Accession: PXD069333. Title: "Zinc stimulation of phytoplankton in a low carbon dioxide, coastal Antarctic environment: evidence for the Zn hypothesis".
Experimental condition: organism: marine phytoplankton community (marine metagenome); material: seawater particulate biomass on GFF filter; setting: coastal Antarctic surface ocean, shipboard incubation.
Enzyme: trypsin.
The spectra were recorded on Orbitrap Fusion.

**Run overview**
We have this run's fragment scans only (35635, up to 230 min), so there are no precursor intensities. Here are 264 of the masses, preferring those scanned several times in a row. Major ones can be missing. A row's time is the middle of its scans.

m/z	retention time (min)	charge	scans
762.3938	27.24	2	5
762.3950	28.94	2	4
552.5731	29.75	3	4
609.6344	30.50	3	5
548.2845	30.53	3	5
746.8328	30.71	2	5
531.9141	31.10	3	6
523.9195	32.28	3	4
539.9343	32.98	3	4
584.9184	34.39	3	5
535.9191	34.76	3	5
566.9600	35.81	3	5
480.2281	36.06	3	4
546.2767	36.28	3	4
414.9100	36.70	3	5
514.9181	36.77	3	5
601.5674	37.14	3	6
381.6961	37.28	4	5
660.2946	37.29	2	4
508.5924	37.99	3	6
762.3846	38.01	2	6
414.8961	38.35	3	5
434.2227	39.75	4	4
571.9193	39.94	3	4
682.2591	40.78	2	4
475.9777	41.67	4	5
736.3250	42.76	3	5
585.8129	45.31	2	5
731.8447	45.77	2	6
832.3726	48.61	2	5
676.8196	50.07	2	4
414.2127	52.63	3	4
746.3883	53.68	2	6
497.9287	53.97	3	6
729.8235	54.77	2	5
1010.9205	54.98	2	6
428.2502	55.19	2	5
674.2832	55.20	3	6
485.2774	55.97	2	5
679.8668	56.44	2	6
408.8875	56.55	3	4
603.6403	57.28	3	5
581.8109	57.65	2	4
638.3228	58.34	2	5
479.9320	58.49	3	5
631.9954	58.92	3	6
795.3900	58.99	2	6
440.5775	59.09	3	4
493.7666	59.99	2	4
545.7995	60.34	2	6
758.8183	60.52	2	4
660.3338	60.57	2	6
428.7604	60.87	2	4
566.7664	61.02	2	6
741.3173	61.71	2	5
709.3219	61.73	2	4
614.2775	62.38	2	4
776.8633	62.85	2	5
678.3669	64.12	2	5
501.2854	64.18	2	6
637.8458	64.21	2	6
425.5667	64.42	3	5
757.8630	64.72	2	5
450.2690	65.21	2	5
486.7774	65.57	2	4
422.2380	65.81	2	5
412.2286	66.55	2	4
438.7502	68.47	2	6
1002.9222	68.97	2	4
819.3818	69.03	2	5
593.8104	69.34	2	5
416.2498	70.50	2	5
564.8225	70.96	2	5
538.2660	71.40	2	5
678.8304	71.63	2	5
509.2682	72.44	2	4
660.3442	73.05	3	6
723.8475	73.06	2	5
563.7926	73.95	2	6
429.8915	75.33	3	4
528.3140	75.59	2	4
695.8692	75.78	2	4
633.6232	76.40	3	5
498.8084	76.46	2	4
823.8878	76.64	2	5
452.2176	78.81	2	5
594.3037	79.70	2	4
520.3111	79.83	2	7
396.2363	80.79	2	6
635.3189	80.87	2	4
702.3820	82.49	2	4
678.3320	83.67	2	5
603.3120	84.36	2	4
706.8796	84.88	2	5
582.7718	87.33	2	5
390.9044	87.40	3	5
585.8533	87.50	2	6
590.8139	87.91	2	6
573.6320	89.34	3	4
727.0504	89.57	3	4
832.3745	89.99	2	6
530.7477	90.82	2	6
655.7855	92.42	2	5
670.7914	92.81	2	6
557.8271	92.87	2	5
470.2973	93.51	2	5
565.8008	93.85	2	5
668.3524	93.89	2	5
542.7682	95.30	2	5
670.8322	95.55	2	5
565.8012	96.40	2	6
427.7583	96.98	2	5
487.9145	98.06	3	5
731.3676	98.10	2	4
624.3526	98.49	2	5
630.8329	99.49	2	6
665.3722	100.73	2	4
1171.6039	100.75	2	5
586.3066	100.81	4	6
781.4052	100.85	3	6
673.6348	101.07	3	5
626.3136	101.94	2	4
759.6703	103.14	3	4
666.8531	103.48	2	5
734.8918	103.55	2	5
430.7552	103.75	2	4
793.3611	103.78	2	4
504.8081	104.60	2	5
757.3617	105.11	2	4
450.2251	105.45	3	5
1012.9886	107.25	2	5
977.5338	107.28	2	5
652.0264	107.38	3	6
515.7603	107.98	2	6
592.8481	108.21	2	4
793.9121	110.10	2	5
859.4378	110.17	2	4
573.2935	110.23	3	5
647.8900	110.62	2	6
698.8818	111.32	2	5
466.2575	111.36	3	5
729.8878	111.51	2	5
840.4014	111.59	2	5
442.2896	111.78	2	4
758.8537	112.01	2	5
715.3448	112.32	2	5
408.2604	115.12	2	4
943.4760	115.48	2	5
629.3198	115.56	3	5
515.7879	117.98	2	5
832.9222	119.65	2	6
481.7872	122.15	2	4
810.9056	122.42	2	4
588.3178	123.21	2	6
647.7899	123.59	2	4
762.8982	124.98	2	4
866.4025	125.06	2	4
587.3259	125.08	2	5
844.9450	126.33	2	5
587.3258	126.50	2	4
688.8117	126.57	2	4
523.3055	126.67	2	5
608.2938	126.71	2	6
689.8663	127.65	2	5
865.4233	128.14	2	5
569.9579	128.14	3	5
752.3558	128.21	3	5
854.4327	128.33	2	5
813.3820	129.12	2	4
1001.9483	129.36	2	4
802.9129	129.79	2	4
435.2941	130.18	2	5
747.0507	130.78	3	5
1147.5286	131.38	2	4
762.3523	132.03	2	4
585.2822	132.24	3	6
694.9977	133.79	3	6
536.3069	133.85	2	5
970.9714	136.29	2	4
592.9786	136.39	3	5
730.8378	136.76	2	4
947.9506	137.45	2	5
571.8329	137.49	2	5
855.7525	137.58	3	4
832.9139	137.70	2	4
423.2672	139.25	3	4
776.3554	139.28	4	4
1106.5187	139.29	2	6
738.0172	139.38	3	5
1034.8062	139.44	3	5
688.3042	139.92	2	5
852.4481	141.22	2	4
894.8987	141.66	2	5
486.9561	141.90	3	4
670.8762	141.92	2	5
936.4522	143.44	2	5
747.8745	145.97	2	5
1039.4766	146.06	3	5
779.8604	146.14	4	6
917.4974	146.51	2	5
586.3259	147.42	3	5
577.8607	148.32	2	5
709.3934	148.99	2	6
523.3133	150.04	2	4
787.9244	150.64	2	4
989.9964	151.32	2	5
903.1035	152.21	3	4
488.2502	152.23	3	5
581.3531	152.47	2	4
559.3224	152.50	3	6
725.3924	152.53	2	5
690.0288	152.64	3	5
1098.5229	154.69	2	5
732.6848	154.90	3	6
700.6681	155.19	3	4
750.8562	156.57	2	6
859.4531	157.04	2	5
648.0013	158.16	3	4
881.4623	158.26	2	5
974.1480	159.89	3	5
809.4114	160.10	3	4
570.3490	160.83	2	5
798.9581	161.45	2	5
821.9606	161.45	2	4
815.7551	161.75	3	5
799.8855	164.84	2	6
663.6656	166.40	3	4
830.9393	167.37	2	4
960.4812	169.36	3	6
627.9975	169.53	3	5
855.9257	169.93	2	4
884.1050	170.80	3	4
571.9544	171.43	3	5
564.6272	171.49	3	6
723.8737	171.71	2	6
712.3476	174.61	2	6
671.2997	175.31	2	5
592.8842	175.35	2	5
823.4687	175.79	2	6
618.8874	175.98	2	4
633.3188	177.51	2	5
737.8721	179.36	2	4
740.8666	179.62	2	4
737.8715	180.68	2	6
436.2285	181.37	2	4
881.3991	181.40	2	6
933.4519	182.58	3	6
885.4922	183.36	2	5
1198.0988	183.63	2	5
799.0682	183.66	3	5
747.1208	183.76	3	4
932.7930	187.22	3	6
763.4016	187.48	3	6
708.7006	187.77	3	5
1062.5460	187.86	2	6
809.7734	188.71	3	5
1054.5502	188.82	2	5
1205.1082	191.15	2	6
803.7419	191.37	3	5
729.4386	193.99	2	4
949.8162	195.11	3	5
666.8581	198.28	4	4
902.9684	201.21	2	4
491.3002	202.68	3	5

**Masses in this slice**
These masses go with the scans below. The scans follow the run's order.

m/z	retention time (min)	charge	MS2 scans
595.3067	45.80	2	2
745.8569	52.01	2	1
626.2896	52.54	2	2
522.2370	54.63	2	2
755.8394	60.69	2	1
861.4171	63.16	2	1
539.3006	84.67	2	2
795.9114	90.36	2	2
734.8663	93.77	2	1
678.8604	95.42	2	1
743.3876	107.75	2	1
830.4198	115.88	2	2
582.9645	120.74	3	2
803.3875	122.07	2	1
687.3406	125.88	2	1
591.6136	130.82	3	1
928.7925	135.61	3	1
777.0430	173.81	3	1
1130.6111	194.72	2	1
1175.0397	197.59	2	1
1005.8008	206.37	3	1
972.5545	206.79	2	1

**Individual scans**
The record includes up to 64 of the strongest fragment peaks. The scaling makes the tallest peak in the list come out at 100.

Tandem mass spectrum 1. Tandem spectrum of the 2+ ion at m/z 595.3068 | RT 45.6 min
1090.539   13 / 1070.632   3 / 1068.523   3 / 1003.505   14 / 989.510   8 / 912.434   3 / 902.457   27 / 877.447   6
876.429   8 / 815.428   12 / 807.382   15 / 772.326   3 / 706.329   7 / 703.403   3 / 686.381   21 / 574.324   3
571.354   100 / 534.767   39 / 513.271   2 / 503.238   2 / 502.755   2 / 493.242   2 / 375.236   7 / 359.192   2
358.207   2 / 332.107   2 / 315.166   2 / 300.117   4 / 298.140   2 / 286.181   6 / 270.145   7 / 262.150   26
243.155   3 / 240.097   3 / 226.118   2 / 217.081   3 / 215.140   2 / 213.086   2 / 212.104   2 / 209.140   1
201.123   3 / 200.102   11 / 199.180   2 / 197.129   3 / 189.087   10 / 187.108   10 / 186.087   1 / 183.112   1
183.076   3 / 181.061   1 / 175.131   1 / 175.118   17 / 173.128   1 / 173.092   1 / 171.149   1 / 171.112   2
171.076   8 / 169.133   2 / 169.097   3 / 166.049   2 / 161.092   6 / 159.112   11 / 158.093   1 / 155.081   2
Candidate peptides:
- VSTSEDPVISR (very high, 99%)
Explained peaks:
1090.539   13 "y10" / 1070.632   3 "unassigned" / 1068.523   3 "unassigned" / 1003.505   14 "y9" / 989.510   8 "unassigned" / 912.434   3 "unassigned" / 902.457   27 "y8" / 877.447   6 "unassigned"
876.429   8 "unassigned" / 815.428   12 "y7" / 807.382   15 "unassigned" / 772.326   3 "unassigned" / 706.329   7 "unassigned" / 703.403   3 "unassigned" / 686.381   21 "y6" / 574.324   3 "unassigned"
571.354   100 "y5" / 534.767   39 "unassigned" / 513.271   2 "unassigned" / 503.238   2 "unassigned" / 502.755   2 "unassigned" / 493.242   2 "unassigned" / 375.236   7 "y3" / 359.192   2 "unassigned"
358.207   2 "y3-NH3" / 332.107   2 "internal SED" / 315.166   2 "unassigned" / 300.117   4 "unassigned" / 298.140   2 "unassigned" / 286.181   6 "y5++" / 270.145   7 "b3-H2O" / 262.150   26 "y2"
243.155   3 "unassigned" / 240.097   3 "unassigned" / 226.118   2 "unassigned" / 217.081   3 "internal SE" / 215.140   2 "unassigned" / 213.086   2 "internal DP" / 212.104   2 "unassigned" / 209.140   1 "unassigned"
201.123   3 "internal IS" / 200.102   11 "unassigned" / 199.180   2 "unassigned" / 197.129   3 "internal PV" / 189.087   10 "internal ST" / 187.108   10 "b2" / 186.087   1 "unassigned" / 183.112   1 "internal IS-H2O"
183.076   3 "unassigned" / 181.061   1 "unassigned" / 175.131   1 "unassigned" / 175.118   17 "y1" / 173.128   1 "internal IS-CO" / 173.092   1 "unassigned" / 171.149   1 "unassigned" / 171.112   2 "unassigned"
171.076   8 "internal ST-H2O" / 169.133   2 "internal PV-CO" / 169.097   3 "b2-H2O" / 166.049   2 "unassigned" / 161.092   6 "internal ST-CO" / 159.112   11 "a2" / 158.093   1 "y1-NH3" / 155.081   2 "unassigned"

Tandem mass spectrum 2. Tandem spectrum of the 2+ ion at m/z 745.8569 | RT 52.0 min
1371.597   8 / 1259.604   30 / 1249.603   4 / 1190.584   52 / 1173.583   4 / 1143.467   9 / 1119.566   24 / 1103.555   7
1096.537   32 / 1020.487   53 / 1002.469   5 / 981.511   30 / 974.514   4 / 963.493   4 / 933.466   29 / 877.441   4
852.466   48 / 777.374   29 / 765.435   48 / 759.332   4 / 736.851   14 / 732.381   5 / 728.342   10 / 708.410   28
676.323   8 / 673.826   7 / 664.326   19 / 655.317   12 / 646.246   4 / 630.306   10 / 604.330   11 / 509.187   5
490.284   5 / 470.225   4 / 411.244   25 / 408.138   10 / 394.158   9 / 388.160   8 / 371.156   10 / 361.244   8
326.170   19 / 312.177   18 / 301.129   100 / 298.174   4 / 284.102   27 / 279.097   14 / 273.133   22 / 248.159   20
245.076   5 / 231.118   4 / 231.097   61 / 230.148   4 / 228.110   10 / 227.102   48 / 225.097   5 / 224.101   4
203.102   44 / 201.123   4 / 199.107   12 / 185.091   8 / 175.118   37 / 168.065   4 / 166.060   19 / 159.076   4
Candidate peptides:
- YHSEEIQNEITK (very high, 99%)
Explained peaks:
1371.597   8 "unassigned" / 1259.604   30 "unassigned" / 1249.603   4 "unassigned" / 1190.584   52 "y10" / 1173.583   4 "unassigned" / 1143.467   9 "unassigned" / 1119.566   24 "unassigned" / 1103.555   7 "y9"
1096.537   32 "unassigned" / 1020.487   53 "unassigned" / 1002.469   5 "unassigned" / 981.511   30 "unassigned" / 974.514   4 "y8" / 963.493   4 "unassigned" / 933.466   29 "unassigned" / 877.441   4 "unassigned"
852.466   48 "unassigned" / 777.374   29 "unassigned" / 765.435   48 "unassigned" / 759.332   4 "b6" / 736.851   14 "parent-H2O++" / 732.381   5 "y6" / 728.342   10 "unassigned" / 708.410   28 "unassigned"
676.323   8 "unassigned" / 673.826   7 "unassigned" / 664.326   19 "y11++" / 655.317   12 "y11-H2O++" / 646.246   4 "b5" / 630.306   10 "unassigned" / 604.330   11 "y5" / 509.187   5 "unassigned"
490.284   5 "y4" / 470.225   4 "unassigned" / 411.244   25 "unassigned" / 408.138   10 "unassigned" / 394.158   9 "unassigned" / 388.160   8 "b3" / 371.156   10 "unassigned" / 361.244   8 "y3"
326.170   19 "unassigned" / 312.177   18 "unassigned" / 301.129   100 "b2" / 298.174   4 "unassigned" / 284.102   27 "unassigned" / 279.097   14 "unassigned" / 273.133   22 "a2" / 248.159   20 "y2"
245.076   5 "unassigned" / 231.118   4 "unassigned" / 231.097   61 "unassigned" / 230.148   4 "y2-H2O" / 228.110   10 "unassigned" / 227.102   48 "unassigned" / 225.097   5 "unassigned" / 224.101   4 "unassigned"
203.102   44 "unassigned" / 201.123   4 "unassigned" / 199.107   12 "unassigned" / 185.091   8 "unassigned" / 175.118   37 "unassigned" / 168.065   4 "unassigned" / 166.060   19 "unassigned" / 159.076   4 "unassigned"

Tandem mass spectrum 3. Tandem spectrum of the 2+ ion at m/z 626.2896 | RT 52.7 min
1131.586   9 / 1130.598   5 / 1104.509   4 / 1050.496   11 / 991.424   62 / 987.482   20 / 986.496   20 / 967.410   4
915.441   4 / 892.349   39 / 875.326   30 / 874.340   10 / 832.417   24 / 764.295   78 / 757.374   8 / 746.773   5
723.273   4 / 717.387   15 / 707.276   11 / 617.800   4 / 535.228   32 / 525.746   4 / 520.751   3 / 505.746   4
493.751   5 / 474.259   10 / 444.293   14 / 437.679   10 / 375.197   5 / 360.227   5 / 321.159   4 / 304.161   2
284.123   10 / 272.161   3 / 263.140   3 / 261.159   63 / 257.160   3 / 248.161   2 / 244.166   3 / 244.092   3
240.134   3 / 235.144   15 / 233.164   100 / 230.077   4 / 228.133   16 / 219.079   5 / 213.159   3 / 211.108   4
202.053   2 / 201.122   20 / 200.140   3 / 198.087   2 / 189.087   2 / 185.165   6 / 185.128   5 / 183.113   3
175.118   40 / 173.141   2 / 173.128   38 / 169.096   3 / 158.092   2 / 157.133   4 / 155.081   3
Candidate peptides:
- FIVQGGDC(+57.02)AER (high, 90%)
Explained peaks:
1131.586   9 "unassigned" / 1130.598   5 "unassigned" / 1104.509   4 "y10" / 1050.496   11 "unassigned" / 991.424   62 "y9" / 987.482   20 "unassigned" / 986.496   20 "unassigned" / 967.410   4 "unassigned"
915.441   4 "unassigned" / 892.349   39 "y8" / 875.326   30 "y8-NH3" / 874.340   10 "y8-H2O" / 832.417   24 "unassigned" / 764.295   78 "y7" / 757.374   8 "unassigned" / 746.773   5 "unassigned"
723.273   4 "unassigned" / 717.387   15 "unassigned" / 707.276   11 "y6" / 617.800   4 "unassigned" / 535.228   32 "y4" / 525.746   4 "unassigned" / 520.751   3 "unassigned" / 505.746   4 "unassigned"
493.751   5 "unassigned" / 474.259   10 "unassigned" / 444.293   14 "unassigned" / 437.679   10 "y8-H2O++" / 375.197   5 "y3" / 360.227   5 "b3" / 321.159   4 "unassigned" / 304.161   2 "y2"
284.123   10 "unassigned" / 272.161   3 "unassigned" / 263.140   3 "unassigned" / 261.159   63 "b2" / 257.160   3 "unassigned" / 248.161   2 "unassigned" / 244.166   3 "unassigned" / 244.092   3 "unassigned"
240.134   3 "unassigned" / 235.144   15 "unassigned" / 233.164   100 "a2" / 230.077   4 "internal GGD" / 228.133   16 "internal VQ" / 219.079   5 "unassigned" / 213.159   3 "internal IV" / 211.108   4 "unassigned"
202.053   2 "unassigned" / 201.122   20 "unassigned" / 200.140   3 "internal VQ-CO" / 198.087   2 "unassigned" / 189.087   2 "unassigned" / 185.165   6 "internal IV-CO" / 185.128   5 "unassigned" / 183.113   3 "unassigned"
175.118   40 "y1" / 173.141   2 "unassigned" / 173.128   38 "unassigned" / 169.096   3 "unassigned" / 158.092   2 "y1-NH3" / 157.133   4 "unassigned" / 155.081   3 "unassigned"

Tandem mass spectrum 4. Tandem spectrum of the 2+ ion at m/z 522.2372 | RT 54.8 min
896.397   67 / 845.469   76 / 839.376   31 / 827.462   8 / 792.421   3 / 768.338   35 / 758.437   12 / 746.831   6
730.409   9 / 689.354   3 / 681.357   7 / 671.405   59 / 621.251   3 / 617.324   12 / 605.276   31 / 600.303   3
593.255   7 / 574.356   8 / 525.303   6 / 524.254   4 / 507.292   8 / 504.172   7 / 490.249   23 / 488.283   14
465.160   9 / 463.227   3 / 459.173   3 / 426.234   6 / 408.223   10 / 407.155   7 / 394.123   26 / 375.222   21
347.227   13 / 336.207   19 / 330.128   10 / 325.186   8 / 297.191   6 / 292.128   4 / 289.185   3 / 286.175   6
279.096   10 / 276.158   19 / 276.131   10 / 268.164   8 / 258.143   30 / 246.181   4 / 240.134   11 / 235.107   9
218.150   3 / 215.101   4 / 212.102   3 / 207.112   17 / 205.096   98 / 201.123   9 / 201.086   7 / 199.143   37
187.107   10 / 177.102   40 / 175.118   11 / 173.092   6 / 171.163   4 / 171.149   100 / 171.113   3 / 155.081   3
Candidate peptides:
- FGAYDDVEK (very high, 99%)
Explained peaks:
896.397   67 "y8" / 845.469   76 "unassigned" / 839.376   31 "y7" / 827.462   8 "unassigned" / 792.421   3 "unassigned" / 768.338   35 "y6" / 758.437   12 "unassigned" / 746.831   6 "unassigned"
730.409   9 "unassigned" / 689.354   3 "unassigned" / 681.357   7 "unassigned" / 671.405   59 "unassigned" / 621.251   3 "unassigned" / 617.324   12 "unassigned" / 605.276   31 "y5" / 600.303   3 "unassigned"
593.255   7 "unassigned" / 574.356   8 "unassigned" / 525.303   6 "unassigned" / 524.254   4 "unassigned" / 507.292   8 "unassigned" / 504.172   7 "unassigned" / 490.249   23 "y4" / 488.283   14 "unassigned"
465.160   9 "internal AYDD" / 463.227   3 "unassigned" / 459.173   3 "internal DDVE" / 426.234   6 "unassigned" / 408.223   10 "unassigned" / 407.155   7 "internal GAYD" / 394.123   26 "internal YDD" / 375.222   21 "y3"
347.227   13 "unassigned" / 336.207   19 "unassigned" / 330.128   10 "internal DDV" / 325.186   8 "unassigned" / 297.191   6 "unassigned" / 292.128   4 "internal GAY" / 289.185   3 "unassigned" / 286.175   6 "unassigned"
279.096   10 "unassigned" / 276.158   19 "y2" / 276.131   10 "b3" / 268.164   8 "unassigned" / 258.143   30 "y2-H2O" / 246.181   4 "unassigned" / 240.134   11 "unassigned" / 235.107   9 "unassigned"
218.150   3 "unassigned" / 215.101   4 "unassigned" / 212.102   3 "unassigned" / 207.112   17 "unassigned" / 205.096   98 "b2" / 201.123   9 "unassigned" / 201.086   7 "unassigned" / 199.143   37 "unassigned"
187.107   10 "unassigned" / 177.102   40 "a2" / 175.118   11 "unassigned" / 173.092   6 "unassigned" / 171.163   4 "unassigned" / 171.149   100 "unassigned" / 171.113   3 "unassigned" / 155.081   3 "unassigned"
Further peaks fit a co-eluting peptide: VVSSPGGLTVK (2+), giving b2 199.143, y2 246.181, b3 286.175, y3 347.227, y6 574.356, y7 671.405, y8 758.437, y9 845.469

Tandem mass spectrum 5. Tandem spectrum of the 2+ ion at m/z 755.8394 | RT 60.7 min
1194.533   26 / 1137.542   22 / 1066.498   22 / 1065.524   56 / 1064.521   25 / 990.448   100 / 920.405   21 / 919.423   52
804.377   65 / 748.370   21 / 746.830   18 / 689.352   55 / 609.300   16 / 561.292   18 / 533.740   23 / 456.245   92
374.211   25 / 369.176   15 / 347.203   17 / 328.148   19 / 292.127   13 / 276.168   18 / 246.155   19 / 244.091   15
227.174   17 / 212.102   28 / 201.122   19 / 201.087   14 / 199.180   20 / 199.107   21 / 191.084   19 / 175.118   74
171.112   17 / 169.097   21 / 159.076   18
Candidate peptides:
- ASASGFADDGAVDATR (very high, 99%)
Explained peaks:
1194.533   26 "y12" / 1137.542   22 "unassigned" / 1066.498   22 "unassigned" / 1065.524   56 "unassigned" / 1064.521   25 "unassigned" / 990.448   100 "y10" / 920.405   21 "unassigned" / 919.423   52 "y9"
804.377   65 "y8" / 748.370   21 "unassigned" / 746.830   18 "parent-H2O++" / 689.352   55 "y7" / 609.300   16 "unassigned" / 561.292   18 "y5" / 533.740   23 "unassigned" / 456.245   92 "unassigned"
374.211   25 "unassigned" / 369.176   15 "unassigned" / 347.203   17 "y3" / 328.148   19 "unassigned" / 292.127   13 "internal SGF" / 276.168   18 "y2" / 246.155   19 "unassigned" / 244.091   15 "internal DGA"
227.174   17 "unassigned" / 212.102   28 "b3-H2O" / 201.122   19 "unassigned" / 201.087   14 "unassigned" / 199.180   20 "unassigned" / 199.107   21 "unassigned" / 191.084   19 "unassigned" / 175.118   74 "y1"
171.112   17 "internal AV" / 169.097   21 "unassigned" / 159.076   18 "b2"

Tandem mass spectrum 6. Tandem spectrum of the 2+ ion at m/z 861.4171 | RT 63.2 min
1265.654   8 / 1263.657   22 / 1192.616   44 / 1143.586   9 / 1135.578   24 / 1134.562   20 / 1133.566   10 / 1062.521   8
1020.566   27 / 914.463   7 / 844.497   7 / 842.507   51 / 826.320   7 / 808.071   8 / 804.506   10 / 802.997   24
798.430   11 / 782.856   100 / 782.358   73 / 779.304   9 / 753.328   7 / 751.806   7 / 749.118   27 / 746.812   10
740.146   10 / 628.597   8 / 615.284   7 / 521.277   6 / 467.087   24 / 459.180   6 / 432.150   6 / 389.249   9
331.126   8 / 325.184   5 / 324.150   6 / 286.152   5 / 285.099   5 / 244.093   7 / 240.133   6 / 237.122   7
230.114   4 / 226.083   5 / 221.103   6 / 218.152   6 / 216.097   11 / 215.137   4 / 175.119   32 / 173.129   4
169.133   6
Candidate peptides:
- TNDQAGDGTTSATILTR (very high, 99%)
Explained peaks:
1265.654   8 "unassigned" / 1263.657   22 "y13" / 1192.616   44 "y12" / 1143.586   9 "unassigned" / 1135.578   24 "y11" / 1134.562   20 "unassigned" / 1133.566   10 "unassigned" / 1062.521   8 "unassigned"
1020.566   27 "y10" / 914.463   7 "unassigned" / 844.497   7 "y8-H2O" / 842.507   51 "unassigned" / 826.320   7 "unassigned" / 808.071   8 "unassigned" / 804.506   10 "unassigned" / 802.997   24 "unassigned"
798.430   11 "unassigned" / 782.856   100 "unassigned" / 782.358   73 "unassigned" / 779.304   9 "unassigned" / 753.328   7 "unassigned" / 751.806   7 "unassigned" / 749.118   27 "unassigned" / 746.812   10 "unassigned"
740.146   10 "unassigned" / 628.597   8 "unassigned" / 615.284   7 "unassigned" / 521.277   6 "unassigned" / 467.087   24 "unassigned" / 459.180   6 "b4" / 432.150   6 "unassigned" / 389.249   9 "y3"
331.126   8 "b3" / 325.184   5 "unassigned" / 324.150   6 "unassigned" / 286.152   5 "unassigned" / 285.099   5 "unassigned" / 244.093   7 "internal AGD" / 240.133   6 "unassigned" / 237.122   7 "unassigned"
230.114   4 "unassigned" / 226.083   5 "unassigned" / 221.103   6 "unassigned" / 218.152   6 "unassigned" / 216.097   11 "b2" / 215.137   4 "unassigned" / 175.119   32 "y1" / 173.129   4 "unassigned"
169.133   6 "unassigned"

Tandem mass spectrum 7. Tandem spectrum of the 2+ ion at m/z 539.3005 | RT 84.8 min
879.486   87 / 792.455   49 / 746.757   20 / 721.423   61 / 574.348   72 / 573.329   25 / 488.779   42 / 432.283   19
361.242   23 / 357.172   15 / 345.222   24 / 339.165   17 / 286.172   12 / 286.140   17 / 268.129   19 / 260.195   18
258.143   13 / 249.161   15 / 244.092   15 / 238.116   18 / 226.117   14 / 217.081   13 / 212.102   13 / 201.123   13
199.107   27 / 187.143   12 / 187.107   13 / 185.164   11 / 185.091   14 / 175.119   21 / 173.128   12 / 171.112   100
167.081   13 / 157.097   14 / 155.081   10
Candidate peptides:
- TPSAFAAATLK (very high, 99%)
Explained peaks:
879.486   87 "y9" / 792.455   49 "y8" / 746.757   20 "unassigned" / 721.423   61 "y7" / 574.348   72 "y6" / 573.329   25 "unassigned" / 488.779   42 "y10++" / 432.283   19 "y4"
361.242   23 "y3" / 357.172   15 "b4" / 345.222   24 "unassigned" / 339.165   17 "b4-H2O" / 286.172   12 "internal ATL" / 286.140   17 "b3" / 268.129   19 "b3-H2O" / 260.195   18 "y2"
258.143   13 "a3" / 249.161   15 "unassigned" / 244.092   15 "unassigned" / 238.116   18 "unassigned" / 226.117   14 "unassigned" / 217.081   13 "unassigned" / 212.102   13 "unassigned" / 201.123   13 "unassigned"
199.107   27 "b2" / 187.143   12 "unassigned" / 187.107   13 "unassigned" / 185.164   11 "unassigned" / 185.091   14 "internal PS" / 175.119   21 "unassigned" / 173.128   12 "unassigned" / 171.112   100 "a2"
167.081   13 "internal PS-H2O" / 157.097   14 "internal PS-CO" / 155.081   10 "unassigned"

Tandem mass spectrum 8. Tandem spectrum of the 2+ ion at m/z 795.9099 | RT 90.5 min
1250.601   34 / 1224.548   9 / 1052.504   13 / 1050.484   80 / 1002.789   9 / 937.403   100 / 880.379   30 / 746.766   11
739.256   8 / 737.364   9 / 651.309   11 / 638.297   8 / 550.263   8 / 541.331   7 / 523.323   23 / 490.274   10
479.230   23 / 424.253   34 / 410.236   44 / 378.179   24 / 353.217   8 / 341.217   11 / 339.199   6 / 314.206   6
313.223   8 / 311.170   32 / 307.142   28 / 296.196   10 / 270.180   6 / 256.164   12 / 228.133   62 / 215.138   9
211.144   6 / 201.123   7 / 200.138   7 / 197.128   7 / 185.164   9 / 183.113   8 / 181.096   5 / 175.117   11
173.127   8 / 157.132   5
Candidate peptides:
- AGVITVIGGGDTATAC(+57.02)K (very high, 99%)
Explained peaks:
1250.601   34 "y13" / 1224.548   9 "unassigned" / 1052.504   13 "unassigned" / 1050.484   80 "y11" / 1002.789   9 "unassigned" / 937.403   100 "y10" / 880.379   30 "y9" / 746.766   11 "unassigned"
739.256   8 "unassigned" / 737.364   9 "unassigned" / 651.309   11 "y6" / 638.297   8 "unassigned" / 550.263   8 "y5" / 541.331   7 "b6" / 523.323   23 "b6-H2O" / 490.274   10 "unassigned"
479.230   23 "y4" / 424.253   34 "b5-H2O" / 410.236   44 "unassigned" / 378.179   24 "y3" / 353.217   8 "unassigned" / 341.217   11 "b4" / 339.199   6 "unassigned" / 314.206   6 "internal VIT"
313.223   8 "a4" / 311.170   32 "unassigned" / 307.142   28 "y2" / 296.196   10 "internal VIT-H2O" / 270.180   6 "internal GVI" / 256.164   12 "unassigned" / 228.133   62 "b3" / 215.138   9 "internal IT"
211.144   6 "unassigned" / 201.123   7 "internal TV" / 200.138   7 "a3" / 197.128   7 "internal IT-H2O" / 185.164   9 "unassigned" / 183.113   8 "internal TV-H2O" / 181.096   5 "unassigned" / 175.117   11 "unassigned"
173.127   8 "internal TV-CO" / 157.132   5 "unassigned"

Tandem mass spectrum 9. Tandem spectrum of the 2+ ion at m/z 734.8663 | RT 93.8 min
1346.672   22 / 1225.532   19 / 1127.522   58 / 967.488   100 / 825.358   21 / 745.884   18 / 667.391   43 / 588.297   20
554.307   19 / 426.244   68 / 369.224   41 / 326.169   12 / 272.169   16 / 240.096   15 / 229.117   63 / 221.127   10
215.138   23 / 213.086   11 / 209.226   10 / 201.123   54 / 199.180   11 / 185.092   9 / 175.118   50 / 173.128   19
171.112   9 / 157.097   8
Candidate peptides:
- IDLC(+57.02)GNELQGPPR (very high, 99%)
Explained peaks:
1346.672   22 "unassigned" / 1225.532   19 "unassigned" / 1127.522   58 "y10" / 967.488   100 "y9" / 825.358   21 "unassigned" / 745.884   18 "unassigned" / 667.391   43 "y6" / 588.297   20 "unassigned"
554.307   19 "y5" / 426.244   68 "y4" / 369.224   41 "y3" / 326.169   12 "unassigned" / 272.169   16 "y2" / 240.096   15 "unassigned" / 229.117   63 "b2" / 221.127   10 "unassigned"
215.138   23 "unassigned" / 213.086   11 "unassigned" / 209.226   10 "unassigned" / 201.123   54 "a2" / 199.180   11 "unassigned" / 185.092   9 "unassigned" / 175.118   50 "y1" / 173.128   19 "unassigned"
171.112   9 "unassigned" / 157.097   8 "unassigned"

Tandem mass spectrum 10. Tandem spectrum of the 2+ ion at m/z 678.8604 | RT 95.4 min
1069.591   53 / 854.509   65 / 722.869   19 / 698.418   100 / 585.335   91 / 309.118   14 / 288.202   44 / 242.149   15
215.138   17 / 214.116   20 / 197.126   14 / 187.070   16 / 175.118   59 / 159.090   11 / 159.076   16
Candidate peptides:
- TGEGGTGVLPGE(+14.02)LR (high, 85%)
Explained peaks:
1069.591   53 "y11" / 854.509   65 "y8" / 722.869   19 "unassigned" / 698.418   100 "y6" / 585.335   91 "y5" / 309.118   14 "unassigned" / 288.202   44 "y2" / 242.149   15 "unassigned"
215.138   17 "unassigned" / 214.116   20 "unassigned" / 197.126   14 "unassigned" / 187.070   16 "internal GE" / 175.118   59 "y1" / 159.090   11 "unassigned" / 159.076   16 "b2"

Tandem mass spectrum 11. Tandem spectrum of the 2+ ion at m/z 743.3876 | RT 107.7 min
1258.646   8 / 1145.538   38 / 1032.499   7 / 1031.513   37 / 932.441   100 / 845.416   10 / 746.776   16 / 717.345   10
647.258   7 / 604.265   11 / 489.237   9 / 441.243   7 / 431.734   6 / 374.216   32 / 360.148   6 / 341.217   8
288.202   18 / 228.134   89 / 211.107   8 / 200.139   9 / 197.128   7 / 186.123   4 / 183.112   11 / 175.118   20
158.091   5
Candidate peptides:
- LNLNVSQIDDAGAR (very high, 99%)
Explained peaks:
1258.646   8 "y12" / 1145.538   38 "y11" / 1032.499   7 "unassigned" / 1031.513   37 "y10" / 932.441   100 "y9" / 845.416   10 "y8" / 746.776   16 "unassigned" / 717.345   10 "y7"
647.258   7 "unassigned" / 604.265   11 "y6" / 489.237   9 "y5" / 441.243   7 "internal NLNV" / 431.734   6 "unassigned" / 374.216   32 "y4" / 360.148   6 "unassigned" / 341.217   8 "b3"
288.202   18 "unassigned" / 228.134   89 "b2" / 211.107   8 "b2-NH3" / 200.139   9 "a2" / 197.128   7 "unassigned" / 186.123   4 "unassigned" / 183.112   11 "unassigned" / 175.118   20 "y1"
158.091   5 "y1-NH3"

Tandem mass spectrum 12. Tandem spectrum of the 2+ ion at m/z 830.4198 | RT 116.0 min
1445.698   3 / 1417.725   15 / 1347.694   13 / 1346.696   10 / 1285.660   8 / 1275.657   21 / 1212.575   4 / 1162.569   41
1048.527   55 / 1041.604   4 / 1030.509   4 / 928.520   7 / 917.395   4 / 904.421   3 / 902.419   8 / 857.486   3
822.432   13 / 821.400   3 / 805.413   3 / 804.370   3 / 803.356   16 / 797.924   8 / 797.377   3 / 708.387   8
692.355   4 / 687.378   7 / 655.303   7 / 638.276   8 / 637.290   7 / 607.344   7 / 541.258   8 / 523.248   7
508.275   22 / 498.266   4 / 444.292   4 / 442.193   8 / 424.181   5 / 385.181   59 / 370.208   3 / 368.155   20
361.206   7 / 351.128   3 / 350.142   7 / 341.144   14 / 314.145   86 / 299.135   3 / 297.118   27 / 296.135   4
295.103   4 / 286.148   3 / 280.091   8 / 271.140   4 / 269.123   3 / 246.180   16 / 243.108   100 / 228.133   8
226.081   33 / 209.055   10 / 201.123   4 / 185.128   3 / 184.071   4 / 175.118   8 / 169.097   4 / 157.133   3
Candidate peptides:
- NQAAINPENTVFDVK (very high, 99%)
Explained peaks:
1445.698   3 "unassigned" / 1417.725   15 "y13" / 1347.694   13 "y12 iso1" / 1346.696   10 "y12" / 1285.660   8 "unassigned" / 1275.657   21 "y11" / 1212.575   4 "unassigned" / 1162.569   41 "y10"
1048.527   55 "y9" / 1041.604   4 "unassigned" / 1030.509   4 "y9-H2O" / 928.520   7 "unassigned" / 917.395   4 "unassigned" / 904.421   3 "unassigned" / 902.419   8 "unassigned" / 857.486   3 "unassigned"
822.432   13 "y7" / 821.400   3 "unassigned" / 805.413   3 "y7-NH3" / 804.370   3 "unassigned" / 803.356   16 "unassigned" / 797.924   8 "unassigned" / 797.377   3 "unassigned" / 708.387   8 "y6"
692.355   4 "unassigned" / 687.378   7 "unassigned" / 655.303   7 "unassigned" / 638.276   8 "unassigned" / 637.290   7 "unassigned" / 607.344   7 "y5" / 541.258   8 "internal PENTV" / 523.248   7 "unassigned"
508.275   22 "y4" / 498.266   4 "b5" / 444.292   4 "unassigned" / 442.193   8 "internal PENT" / 424.181   5 "unassigned" / 385.181   59 "b4" / 370.208   3 "internal AAIN" / 368.155   20 "b4-NH3"
361.206   7 "y3" / 351.128   3 "unassigned" / 350.142   7 "unassigned" / 341.144   14 "internal NPE" / 314.145   86 "b3" / 299.135   3 "unassigned" / 297.118   27 "b3-NH3" / 296.135   4 "b3-H2O"
295.103   4 "unassigned" / 286.148   3 "a3" / 280.091   8 "unassigned" / 271.140   4 "internal QAA" / 269.123   3 "unassigned" / 246.180   16 "y2" / 243.108   100 "b2" / 228.133   8 "internal IN"
226.081   33 "b2-NH3" / 209.055   10 "unassigned" / 201.123   4 "internal TV" / 185.128   3 "internal AI" / 184.071   4 "unassigned" / 175.118   8 "unassigned" / 169.097   4 "unassigned" / 157.133   3 "internal AI-CO"

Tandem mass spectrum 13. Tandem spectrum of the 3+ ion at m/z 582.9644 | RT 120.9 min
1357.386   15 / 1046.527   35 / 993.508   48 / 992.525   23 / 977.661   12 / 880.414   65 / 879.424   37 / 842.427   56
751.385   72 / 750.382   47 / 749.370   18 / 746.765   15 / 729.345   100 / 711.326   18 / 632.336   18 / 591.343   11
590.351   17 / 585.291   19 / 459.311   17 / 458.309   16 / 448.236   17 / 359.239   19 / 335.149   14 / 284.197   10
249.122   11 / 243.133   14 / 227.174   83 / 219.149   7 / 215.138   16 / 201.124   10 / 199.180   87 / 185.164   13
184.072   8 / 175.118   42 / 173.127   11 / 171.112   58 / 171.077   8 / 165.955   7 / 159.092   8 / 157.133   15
Candidate peptides:
- ILVTGGC(+57.02)GFLGSHLC(+57.02)R (very high, 99%)
Explained peaks:
1357.386   15 "unassigned" / 1046.527   35 "y9" / 993.508   48 "unassigned" / 992.525   23 "unassigned" / 977.661   12 "unassigned" / 880.414   65 "unassigned" / 879.424   37 "unassigned" / 842.427   56 "y7"
751.385   72 "unassigned" / 750.382   47 "unassigned" / 749.370   18 "unassigned" / 746.765   15 "unassigned" / 729.345   100 "y6" / 711.326   18 "y13++" / 632.336   18 "unassigned" / 591.343   11 "unassigned"
590.351   17 "unassigned" / 585.291   19 "y4" / 459.311   17 "unassigned" / 458.309   16 "unassigned" / 448.236   17 "y3" / 359.239   19 "unassigned" / 335.149   14 "y2" / 284.197   10 "unassigned"
249.122   11 "unassigned" / 243.133   14 "unassigned" / 227.174   83 "b2" / 219.149   7 "unassigned" / 215.138   16 "unassigned" / 201.124   10 "internal VT" / 199.180   87 "a2" / 185.164   13 "unassigned"
184.072   8 "unassigned" / 175.118   42 "y1" / 173.127   11 "internal VT-CO" / 171.112   58 "internal LG" / 171.077   8 "unassigned" / 165.955   7 "unassigned" / 159.092   8 "unassigned" / 157.133   15 "unassigned"

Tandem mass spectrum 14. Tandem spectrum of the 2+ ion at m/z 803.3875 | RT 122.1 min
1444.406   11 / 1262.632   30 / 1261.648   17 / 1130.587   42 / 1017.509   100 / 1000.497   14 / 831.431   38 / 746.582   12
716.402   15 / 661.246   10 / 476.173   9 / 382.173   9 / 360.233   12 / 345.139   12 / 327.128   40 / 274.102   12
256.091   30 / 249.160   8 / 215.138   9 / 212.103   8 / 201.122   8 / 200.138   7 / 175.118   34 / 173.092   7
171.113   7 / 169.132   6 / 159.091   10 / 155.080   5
Candidate peptides:
- DGTAMLWDLNEGKR (very high, 99%)
Explained peaks:
1444.406   11 "unassigned" / 1262.632   30 "unassigned" / 1261.648   17 "unassigned" / 1130.587   42 "y9" / 1017.509   100 "y8" / 1000.497   14 "unassigned" / 831.431   38 "y7" / 746.582   12 "unassigned"
716.402   15 "y6" / 661.246   10 "unassigned" / 476.173   9 "b5" / 382.173   9 "unassigned" / 360.233   12 "y3" / 345.139   12 "b4" / 327.128   40 "b4-H2O" / 274.102   12 "b3"
256.091   30 "b3-H2O" / 249.160   8 "unassigned" / 215.138   9 "unassigned" / 212.103   8 "unassigned" / 201.122   8 "unassigned" / 200.138   7 "unassigned" / 175.118   34 "y1" / 173.092   7 "internal TA"
171.113   7 "unassigned" / 169.132   6 "unassigned" / 159.091   10 "immonium W" / 155.080   5 "internal TA-H2O"

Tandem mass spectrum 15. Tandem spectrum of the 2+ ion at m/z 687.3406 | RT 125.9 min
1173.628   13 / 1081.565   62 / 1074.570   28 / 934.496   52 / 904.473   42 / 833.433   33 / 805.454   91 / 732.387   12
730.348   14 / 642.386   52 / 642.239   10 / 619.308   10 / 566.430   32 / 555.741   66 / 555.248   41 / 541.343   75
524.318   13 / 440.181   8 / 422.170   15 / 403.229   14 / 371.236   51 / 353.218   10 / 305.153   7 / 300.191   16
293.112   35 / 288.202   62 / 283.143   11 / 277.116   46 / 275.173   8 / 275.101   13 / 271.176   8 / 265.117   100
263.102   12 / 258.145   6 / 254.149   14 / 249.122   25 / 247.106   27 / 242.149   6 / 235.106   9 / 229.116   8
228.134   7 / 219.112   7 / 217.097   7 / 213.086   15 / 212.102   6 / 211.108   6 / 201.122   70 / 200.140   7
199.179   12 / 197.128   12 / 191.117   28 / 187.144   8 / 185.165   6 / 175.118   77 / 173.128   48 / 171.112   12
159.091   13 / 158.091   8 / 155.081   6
Candidate peptides:
- EYFEYTPGVLR (very high, 99%)
Explained peaks:
1173.628   13 "unassigned" / 1081.565   62 "y9" / 1074.570   28 "unassigned" / 934.496   52 "y8" / 904.473   42 "unassigned" / 833.433   33 "unassigned" / 805.454   91 "y7" / 732.387   12 "unassigned"
730.348   14 "unassigned" / 642.386   52 "y6" / 642.239   10 "unassigned" / 619.308   10 "unassigned" / 566.430   32 "unassigned" / 555.741   66 "unassigned" / 555.248   41 "unassigned" / 541.343   75 "y5"
524.318   13 "y5-NH3" / 440.181   8 "b3" / 422.170   15 "b3-H2O" / 403.229   14 "y7++" / 371.236   51 "unassigned" / 353.218   10 "unassigned" / 305.153   7 "unassigned" / 300.191   16 "unassigned"
293.112   35 "b2" / 288.202   62 "y2" / 283.143   11 "unassigned" / 277.116   46 "internal FE" / 275.173   8 "unassigned" / 275.101   13 "b2-H2O" / 271.176   8 "y5++" / 265.117   100 "a2"
263.102   12 "unassigned" / 258.145   6 "unassigned" / 254.149   14 "internal PGV" / 249.122   25 "internal FE-CO" / 247.106   27 "unassigned" / 242.149   6 "unassigned" / 235.106   9 "unassigned" / 229.116   8 "unassigned"
228.134   7 "unassigned" / 219.112   7 "unassigned" / 217.097   7 "unassigned" / 213.086   15 "unassigned" / 212.102   6 "unassigned" / 211.108   6 "unassigned" / 201.122   70 "unassigned" / 200.140   7 "unassigned"
199.179   12 "unassigned" / 197.128   12 "unassigned" / 191.117   28 "unassigned" / 187.144   8 "unassigned" / 185.165   6 "unassigned" / 175.118   77 "y1" / 173.128   48 "unassigned" / 171.112   12 "unassigned"
159.091   13 "unassigned" / 158.091   8 "y1-NH3" / 155.081   6 "internal PG"

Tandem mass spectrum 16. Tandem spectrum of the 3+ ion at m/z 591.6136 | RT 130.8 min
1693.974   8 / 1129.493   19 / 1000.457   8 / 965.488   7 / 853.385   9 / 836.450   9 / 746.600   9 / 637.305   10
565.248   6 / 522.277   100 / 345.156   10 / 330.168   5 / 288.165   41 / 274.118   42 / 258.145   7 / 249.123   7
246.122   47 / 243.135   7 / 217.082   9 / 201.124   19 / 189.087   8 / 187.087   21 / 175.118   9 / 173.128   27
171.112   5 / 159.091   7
Candidate peptides:
- SWAVSIEFTDDPHP(+15.99)R (moderate, 70%)
Explained peaks:
1693.974   8 "unassigned" / 1129.493   19 "y9" / 1000.457   8 "y8" / 965.488   7 "unassigned" / 853.385   9 "y7" / 836.450   9 "unassigned" / 746.600   9 "unassigned" / 637.305   10 "y5"
565.248   6 "y9++" / 522.277   100 "y4" / 345.156   10 "b3" / 330.168   5 "internal SIE" / 288.165   41 "y2" / 274.118   42 "b2" / 258.145   7 "internal AVS" / 249.123   7 "internal FT"
246.122   47 "a2" / 243.135   7 "internal IE" / 217.082   9 "internal TD" / 201.124   19 "internal SI" / 189.087   8 "internal TD-CO" / 187.087   21 "unassigned" / 175.118   9 "y1" / 173.128   27 "internal SI-CO"
171.112   5 "internal AV" / 159.091   7 "immonium W"

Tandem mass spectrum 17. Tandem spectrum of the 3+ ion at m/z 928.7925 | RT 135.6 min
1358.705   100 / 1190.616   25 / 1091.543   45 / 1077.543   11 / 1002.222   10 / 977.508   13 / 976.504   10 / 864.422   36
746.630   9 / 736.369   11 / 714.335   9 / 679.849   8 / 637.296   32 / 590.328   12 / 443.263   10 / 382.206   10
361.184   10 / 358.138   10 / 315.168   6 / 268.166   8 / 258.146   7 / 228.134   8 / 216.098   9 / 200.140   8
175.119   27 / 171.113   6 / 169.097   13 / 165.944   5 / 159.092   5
Candidate peptides:
- KSQVFSTYQDNQPAVNIQVFEGER (high, 90%)
Explained peaks:
1358.705   100 "y12" / 1190.616   25 "y10" / 1091.543   45 "y9" / 1077.543   11 "unassigned" / 1002.222   10 "unassigned" / 977.508   13 "y8" / 976.504   10 "unassigned" / 864.422   36 "y7"
746.630   9 "unassigned" / 736.369   11 "y6" / 714.335   9 "unassigned" / 679.849   8 "y12++" / 637.296   32 "y5" / 590.328   12 "b5" / 443.263   10 "b4" / 382.206   10 "internal PAVN"
361.184   10 "y3" / 358.138   10 "internal QDN" / 315.168   6 "internal SQV" / 268.166   8 "internal PAV" / 258.146   7 "unassigned" / 228.134   8 "internal QV" / 216.098   9 "internal SQ" / 200.140   8 "internal QV-CO"
175.119   27 "y1" / 171.113   6 "internal AV" / 169.097   13 "internal PA" / 165.944   5 "unassigned" / 159.092   5 "unassigned"

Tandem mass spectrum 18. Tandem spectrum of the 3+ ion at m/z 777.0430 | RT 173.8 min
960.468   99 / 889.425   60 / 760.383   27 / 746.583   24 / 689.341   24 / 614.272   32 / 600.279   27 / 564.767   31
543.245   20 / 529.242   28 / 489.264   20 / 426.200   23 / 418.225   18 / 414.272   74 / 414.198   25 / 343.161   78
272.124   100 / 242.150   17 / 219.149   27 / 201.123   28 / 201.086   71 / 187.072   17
Candidate peptides:
- AAEAAEAAATAEAAAVAEAAEAAEAK (high, 90%)
Explained peaks:
960.468   99 "y10" / 889.425   60 "y9" / 760.383   27 "y8" / 746.583   24 "unassigned" / 689.341   24 "y7" / 614.272   32 "b7" / 600.279   27 "unassigned" / 564.767   31 "unassigned"
543.245   20 "b6" / 529.242   28 "unassigned" / 489.264   20 "y5" / 426.200   23 "unassigned" / 418.225   18 "y4" / 414.272   74 "unassigned" / 414.198   25 "b5" / 343.161   78 "b4"
272.124   100 "b3" / 242.150   17 "internal AAV" / 219.149   27 "unassigned" / 201.123   28 "y2-NH3" / 201.086   71 "internal AE" / 187.072   17 "unassigned"

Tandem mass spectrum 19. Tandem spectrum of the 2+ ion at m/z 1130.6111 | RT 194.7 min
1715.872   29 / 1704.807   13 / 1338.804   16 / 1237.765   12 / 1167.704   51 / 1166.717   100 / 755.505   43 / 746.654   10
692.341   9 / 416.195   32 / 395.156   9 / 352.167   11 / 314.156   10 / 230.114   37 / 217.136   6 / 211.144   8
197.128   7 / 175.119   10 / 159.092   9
Candidate peptides:
- TQWLYETTAPGSGLPLLATLK (high, 90%)
Explained peaks:
1715.872   29 "b16" / 1704.807   13 "unassigned" / 1338.804   16 "y14" / 1237.765   12 "y13" / 1167.704   51 "unassigned" / 1166.717   100 "y12" / 755.505   43 "y7" / 746.654   10 "unassigned"
692.341   9 "b5" / 416.195   32 "b3" / 395.156   9 "unassigned" / 352.167   11 "unassigned" / 314.156   10 "unassigned" / 230.114   37 "b2" / 217.136   6 "unassigned" / 211.144   8 "internal LP"
197.128   7 "unassigned" / 175.119   10 "unassigned" / 159.092   9 "immonium W"

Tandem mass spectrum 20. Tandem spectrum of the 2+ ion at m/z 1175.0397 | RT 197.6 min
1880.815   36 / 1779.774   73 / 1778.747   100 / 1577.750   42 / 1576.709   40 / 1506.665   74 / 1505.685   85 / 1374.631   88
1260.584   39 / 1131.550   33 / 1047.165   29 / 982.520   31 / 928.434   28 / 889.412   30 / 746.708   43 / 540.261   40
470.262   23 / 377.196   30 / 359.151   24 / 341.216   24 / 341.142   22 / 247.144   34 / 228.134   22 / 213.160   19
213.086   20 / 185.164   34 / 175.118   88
Candidate peptides:
- LVQETSDAMNELESYVYAMR (very high, 99%)
Explained peaks:
1880.815   36 "unassigned" / 1779.774   73 "unassigned" / 1778.747   100 "y15" / 1577.750   42 "unassigned" / 1576.709   40 "y13" / 1506.665   74 "unassigned" / 1505.685   85 "y12" / 1374.631   88 "y11"
1260.584   39 "y10" / 1131.550   33 "y9" / 1047.165   29 "unassigned" / 982.520   31 "unassigned" / 928.434   28 "unassigned" / 889.412   30 "y7" / 746.708   43 "unassigned" / 540.261   40 "y4"
470.262   23 "b4" / 377.196   30 "y3" / 359.151   24 "unassigned" / 341.216   24 "b3" / 341.142   22 "unassigned" / 247.144   34 "unassigned" / 228.134   22 "internal VQ" / 213.160   19 "b2"
213.086   20 "unassigned" / 185.164   34 "a2" / 175.118   88 "y1"

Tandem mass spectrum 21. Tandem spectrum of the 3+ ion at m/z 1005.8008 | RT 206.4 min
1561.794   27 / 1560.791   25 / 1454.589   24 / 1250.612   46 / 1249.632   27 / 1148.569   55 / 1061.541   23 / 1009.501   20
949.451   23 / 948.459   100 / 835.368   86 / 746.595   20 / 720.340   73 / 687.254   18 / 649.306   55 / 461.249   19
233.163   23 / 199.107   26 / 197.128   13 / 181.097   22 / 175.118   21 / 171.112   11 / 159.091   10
Candidate peptides:
- IFC(+57.02)TM(+15.99)GPAC(+57.02)WDVPTITSLIDAGMNTAR with an M+1 precursor (moderate, 70%)
- IFC(+57.02)TMGPAC(+57.02)W(+15.99)DVPTITSLIDAGMNTAR with an M+1 precursor (very low, 10%)
- IFC(+57.02)TMGP(+15.99)AC(+57.02)WDVPTITSLIDAGMNTAR with an M+1 precursor (very low, 10%)
Explained peaks for the first candidate:
1561.794   27 "y15 iso1" / 1560.791   25 "y15" / 1454.589   24 "b12" / 1250.612   46 "unassigned" / 1249.632   27 "y12" / 1148.569   55 "y11" / 1061.541   23 "y10" / 1009.501   20 "unassigned"
949.451   23 "unassigned" / 948.459   100 "y9" / 835.368   86 "y8" / 746.595   20 "unassigned" / 720.340   73 "y7" / 687.254   18 "unassigned" / 649.306   55 "y6" / 461.249   19 "y4"
233.163   23 "a2" / 199.107   26 "internal PT" / 197.128   13 "internal VP" / 181.097   22 "internal PT-H2O" / 175.118   21 "y1" / 171.112   11 "internal PT-CO" / 159.091   10 "immonium W"

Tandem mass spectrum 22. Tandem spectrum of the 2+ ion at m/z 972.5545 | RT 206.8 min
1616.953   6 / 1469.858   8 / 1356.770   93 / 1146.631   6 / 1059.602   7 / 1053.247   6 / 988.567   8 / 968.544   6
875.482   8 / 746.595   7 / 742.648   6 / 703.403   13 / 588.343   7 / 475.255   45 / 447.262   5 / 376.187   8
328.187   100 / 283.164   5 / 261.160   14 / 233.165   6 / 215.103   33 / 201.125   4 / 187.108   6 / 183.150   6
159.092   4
Candidate peptides:
- DVIFLPLSALTATNVLEK (very high, 99%)
Explained peaks:
1616.953   6 "unassigned" / 1469.858   8 "y14" / 1356.770   93 "y13" / 1146.631   6 "y11" / 1059.602   7 "y10" / 1053.247   6 "unassigned" / 988.567   8 "y9" / 968.544   6 "unassigned"
875.482   8 "y8" / 746.595   7 "unassigned" / 742.648   6 "unassigned" / 703.403   13 "y6" / 588.343   7 "b5" / 475.255   45 "b4" / 447.262   5 "a4" / 376.187   8 "unassigned"
328.187   100 "b3" / 283.164   5 "unassigned" / 261.160   14 "internal IF" / 233.165   6 "internal IF-CO" / 215.103   33 "b2" / 201.125   4 "internal LS" / 187.108   6 "a2" / 183.150   6 "unassigned"
159.092   4 "unassigned"

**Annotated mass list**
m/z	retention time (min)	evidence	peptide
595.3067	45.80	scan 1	VSTSEDPVISR
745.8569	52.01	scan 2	YHSEEIQNEITK
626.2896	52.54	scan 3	FIVQGGDC(+57.02)AER
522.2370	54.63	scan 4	FGAYDDVEK
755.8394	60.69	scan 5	ASASGFADDGAVDATR
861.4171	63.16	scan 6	TNDQAGDGTTSATILTR
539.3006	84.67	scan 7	TPSAFAAATLK
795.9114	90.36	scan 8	AGVITVIGGGDTATAC(+57.02)K
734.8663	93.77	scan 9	IDLC(+57.02)GNELQGPPR
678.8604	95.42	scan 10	TGEGGTGVLPGE(+14.02)LR
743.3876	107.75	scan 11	LNLNVSQIDDAGAR
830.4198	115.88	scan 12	NQAAINPENTVFDVK
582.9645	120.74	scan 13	ILVTGGC(+57.02)GFLGSHLC(+57.02)R
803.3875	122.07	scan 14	DGTAMLWDLNEGKR
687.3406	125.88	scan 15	EYFEYTPGVLR
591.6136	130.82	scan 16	SWAVSIEFTDDPHP(+15.99)R (uncertain)
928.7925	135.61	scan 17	KSQVFSTYQDNQPAVNIQVFEGER
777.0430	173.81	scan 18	AAEAAEAAATAEAAAVAEAAEAAEAK
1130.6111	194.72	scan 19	TQWLYETTAPGSGLPLLATLK
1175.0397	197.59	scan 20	LVQETSDAMNELESYVYAMR
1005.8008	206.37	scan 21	IFC(+57.02)TM(+15.99)GPAC(+57.02)WDVPTITSLIDAGMNTAR with an M+1 precursor (site uncertain)
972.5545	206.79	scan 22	DVIFLPLSALTATNVLEK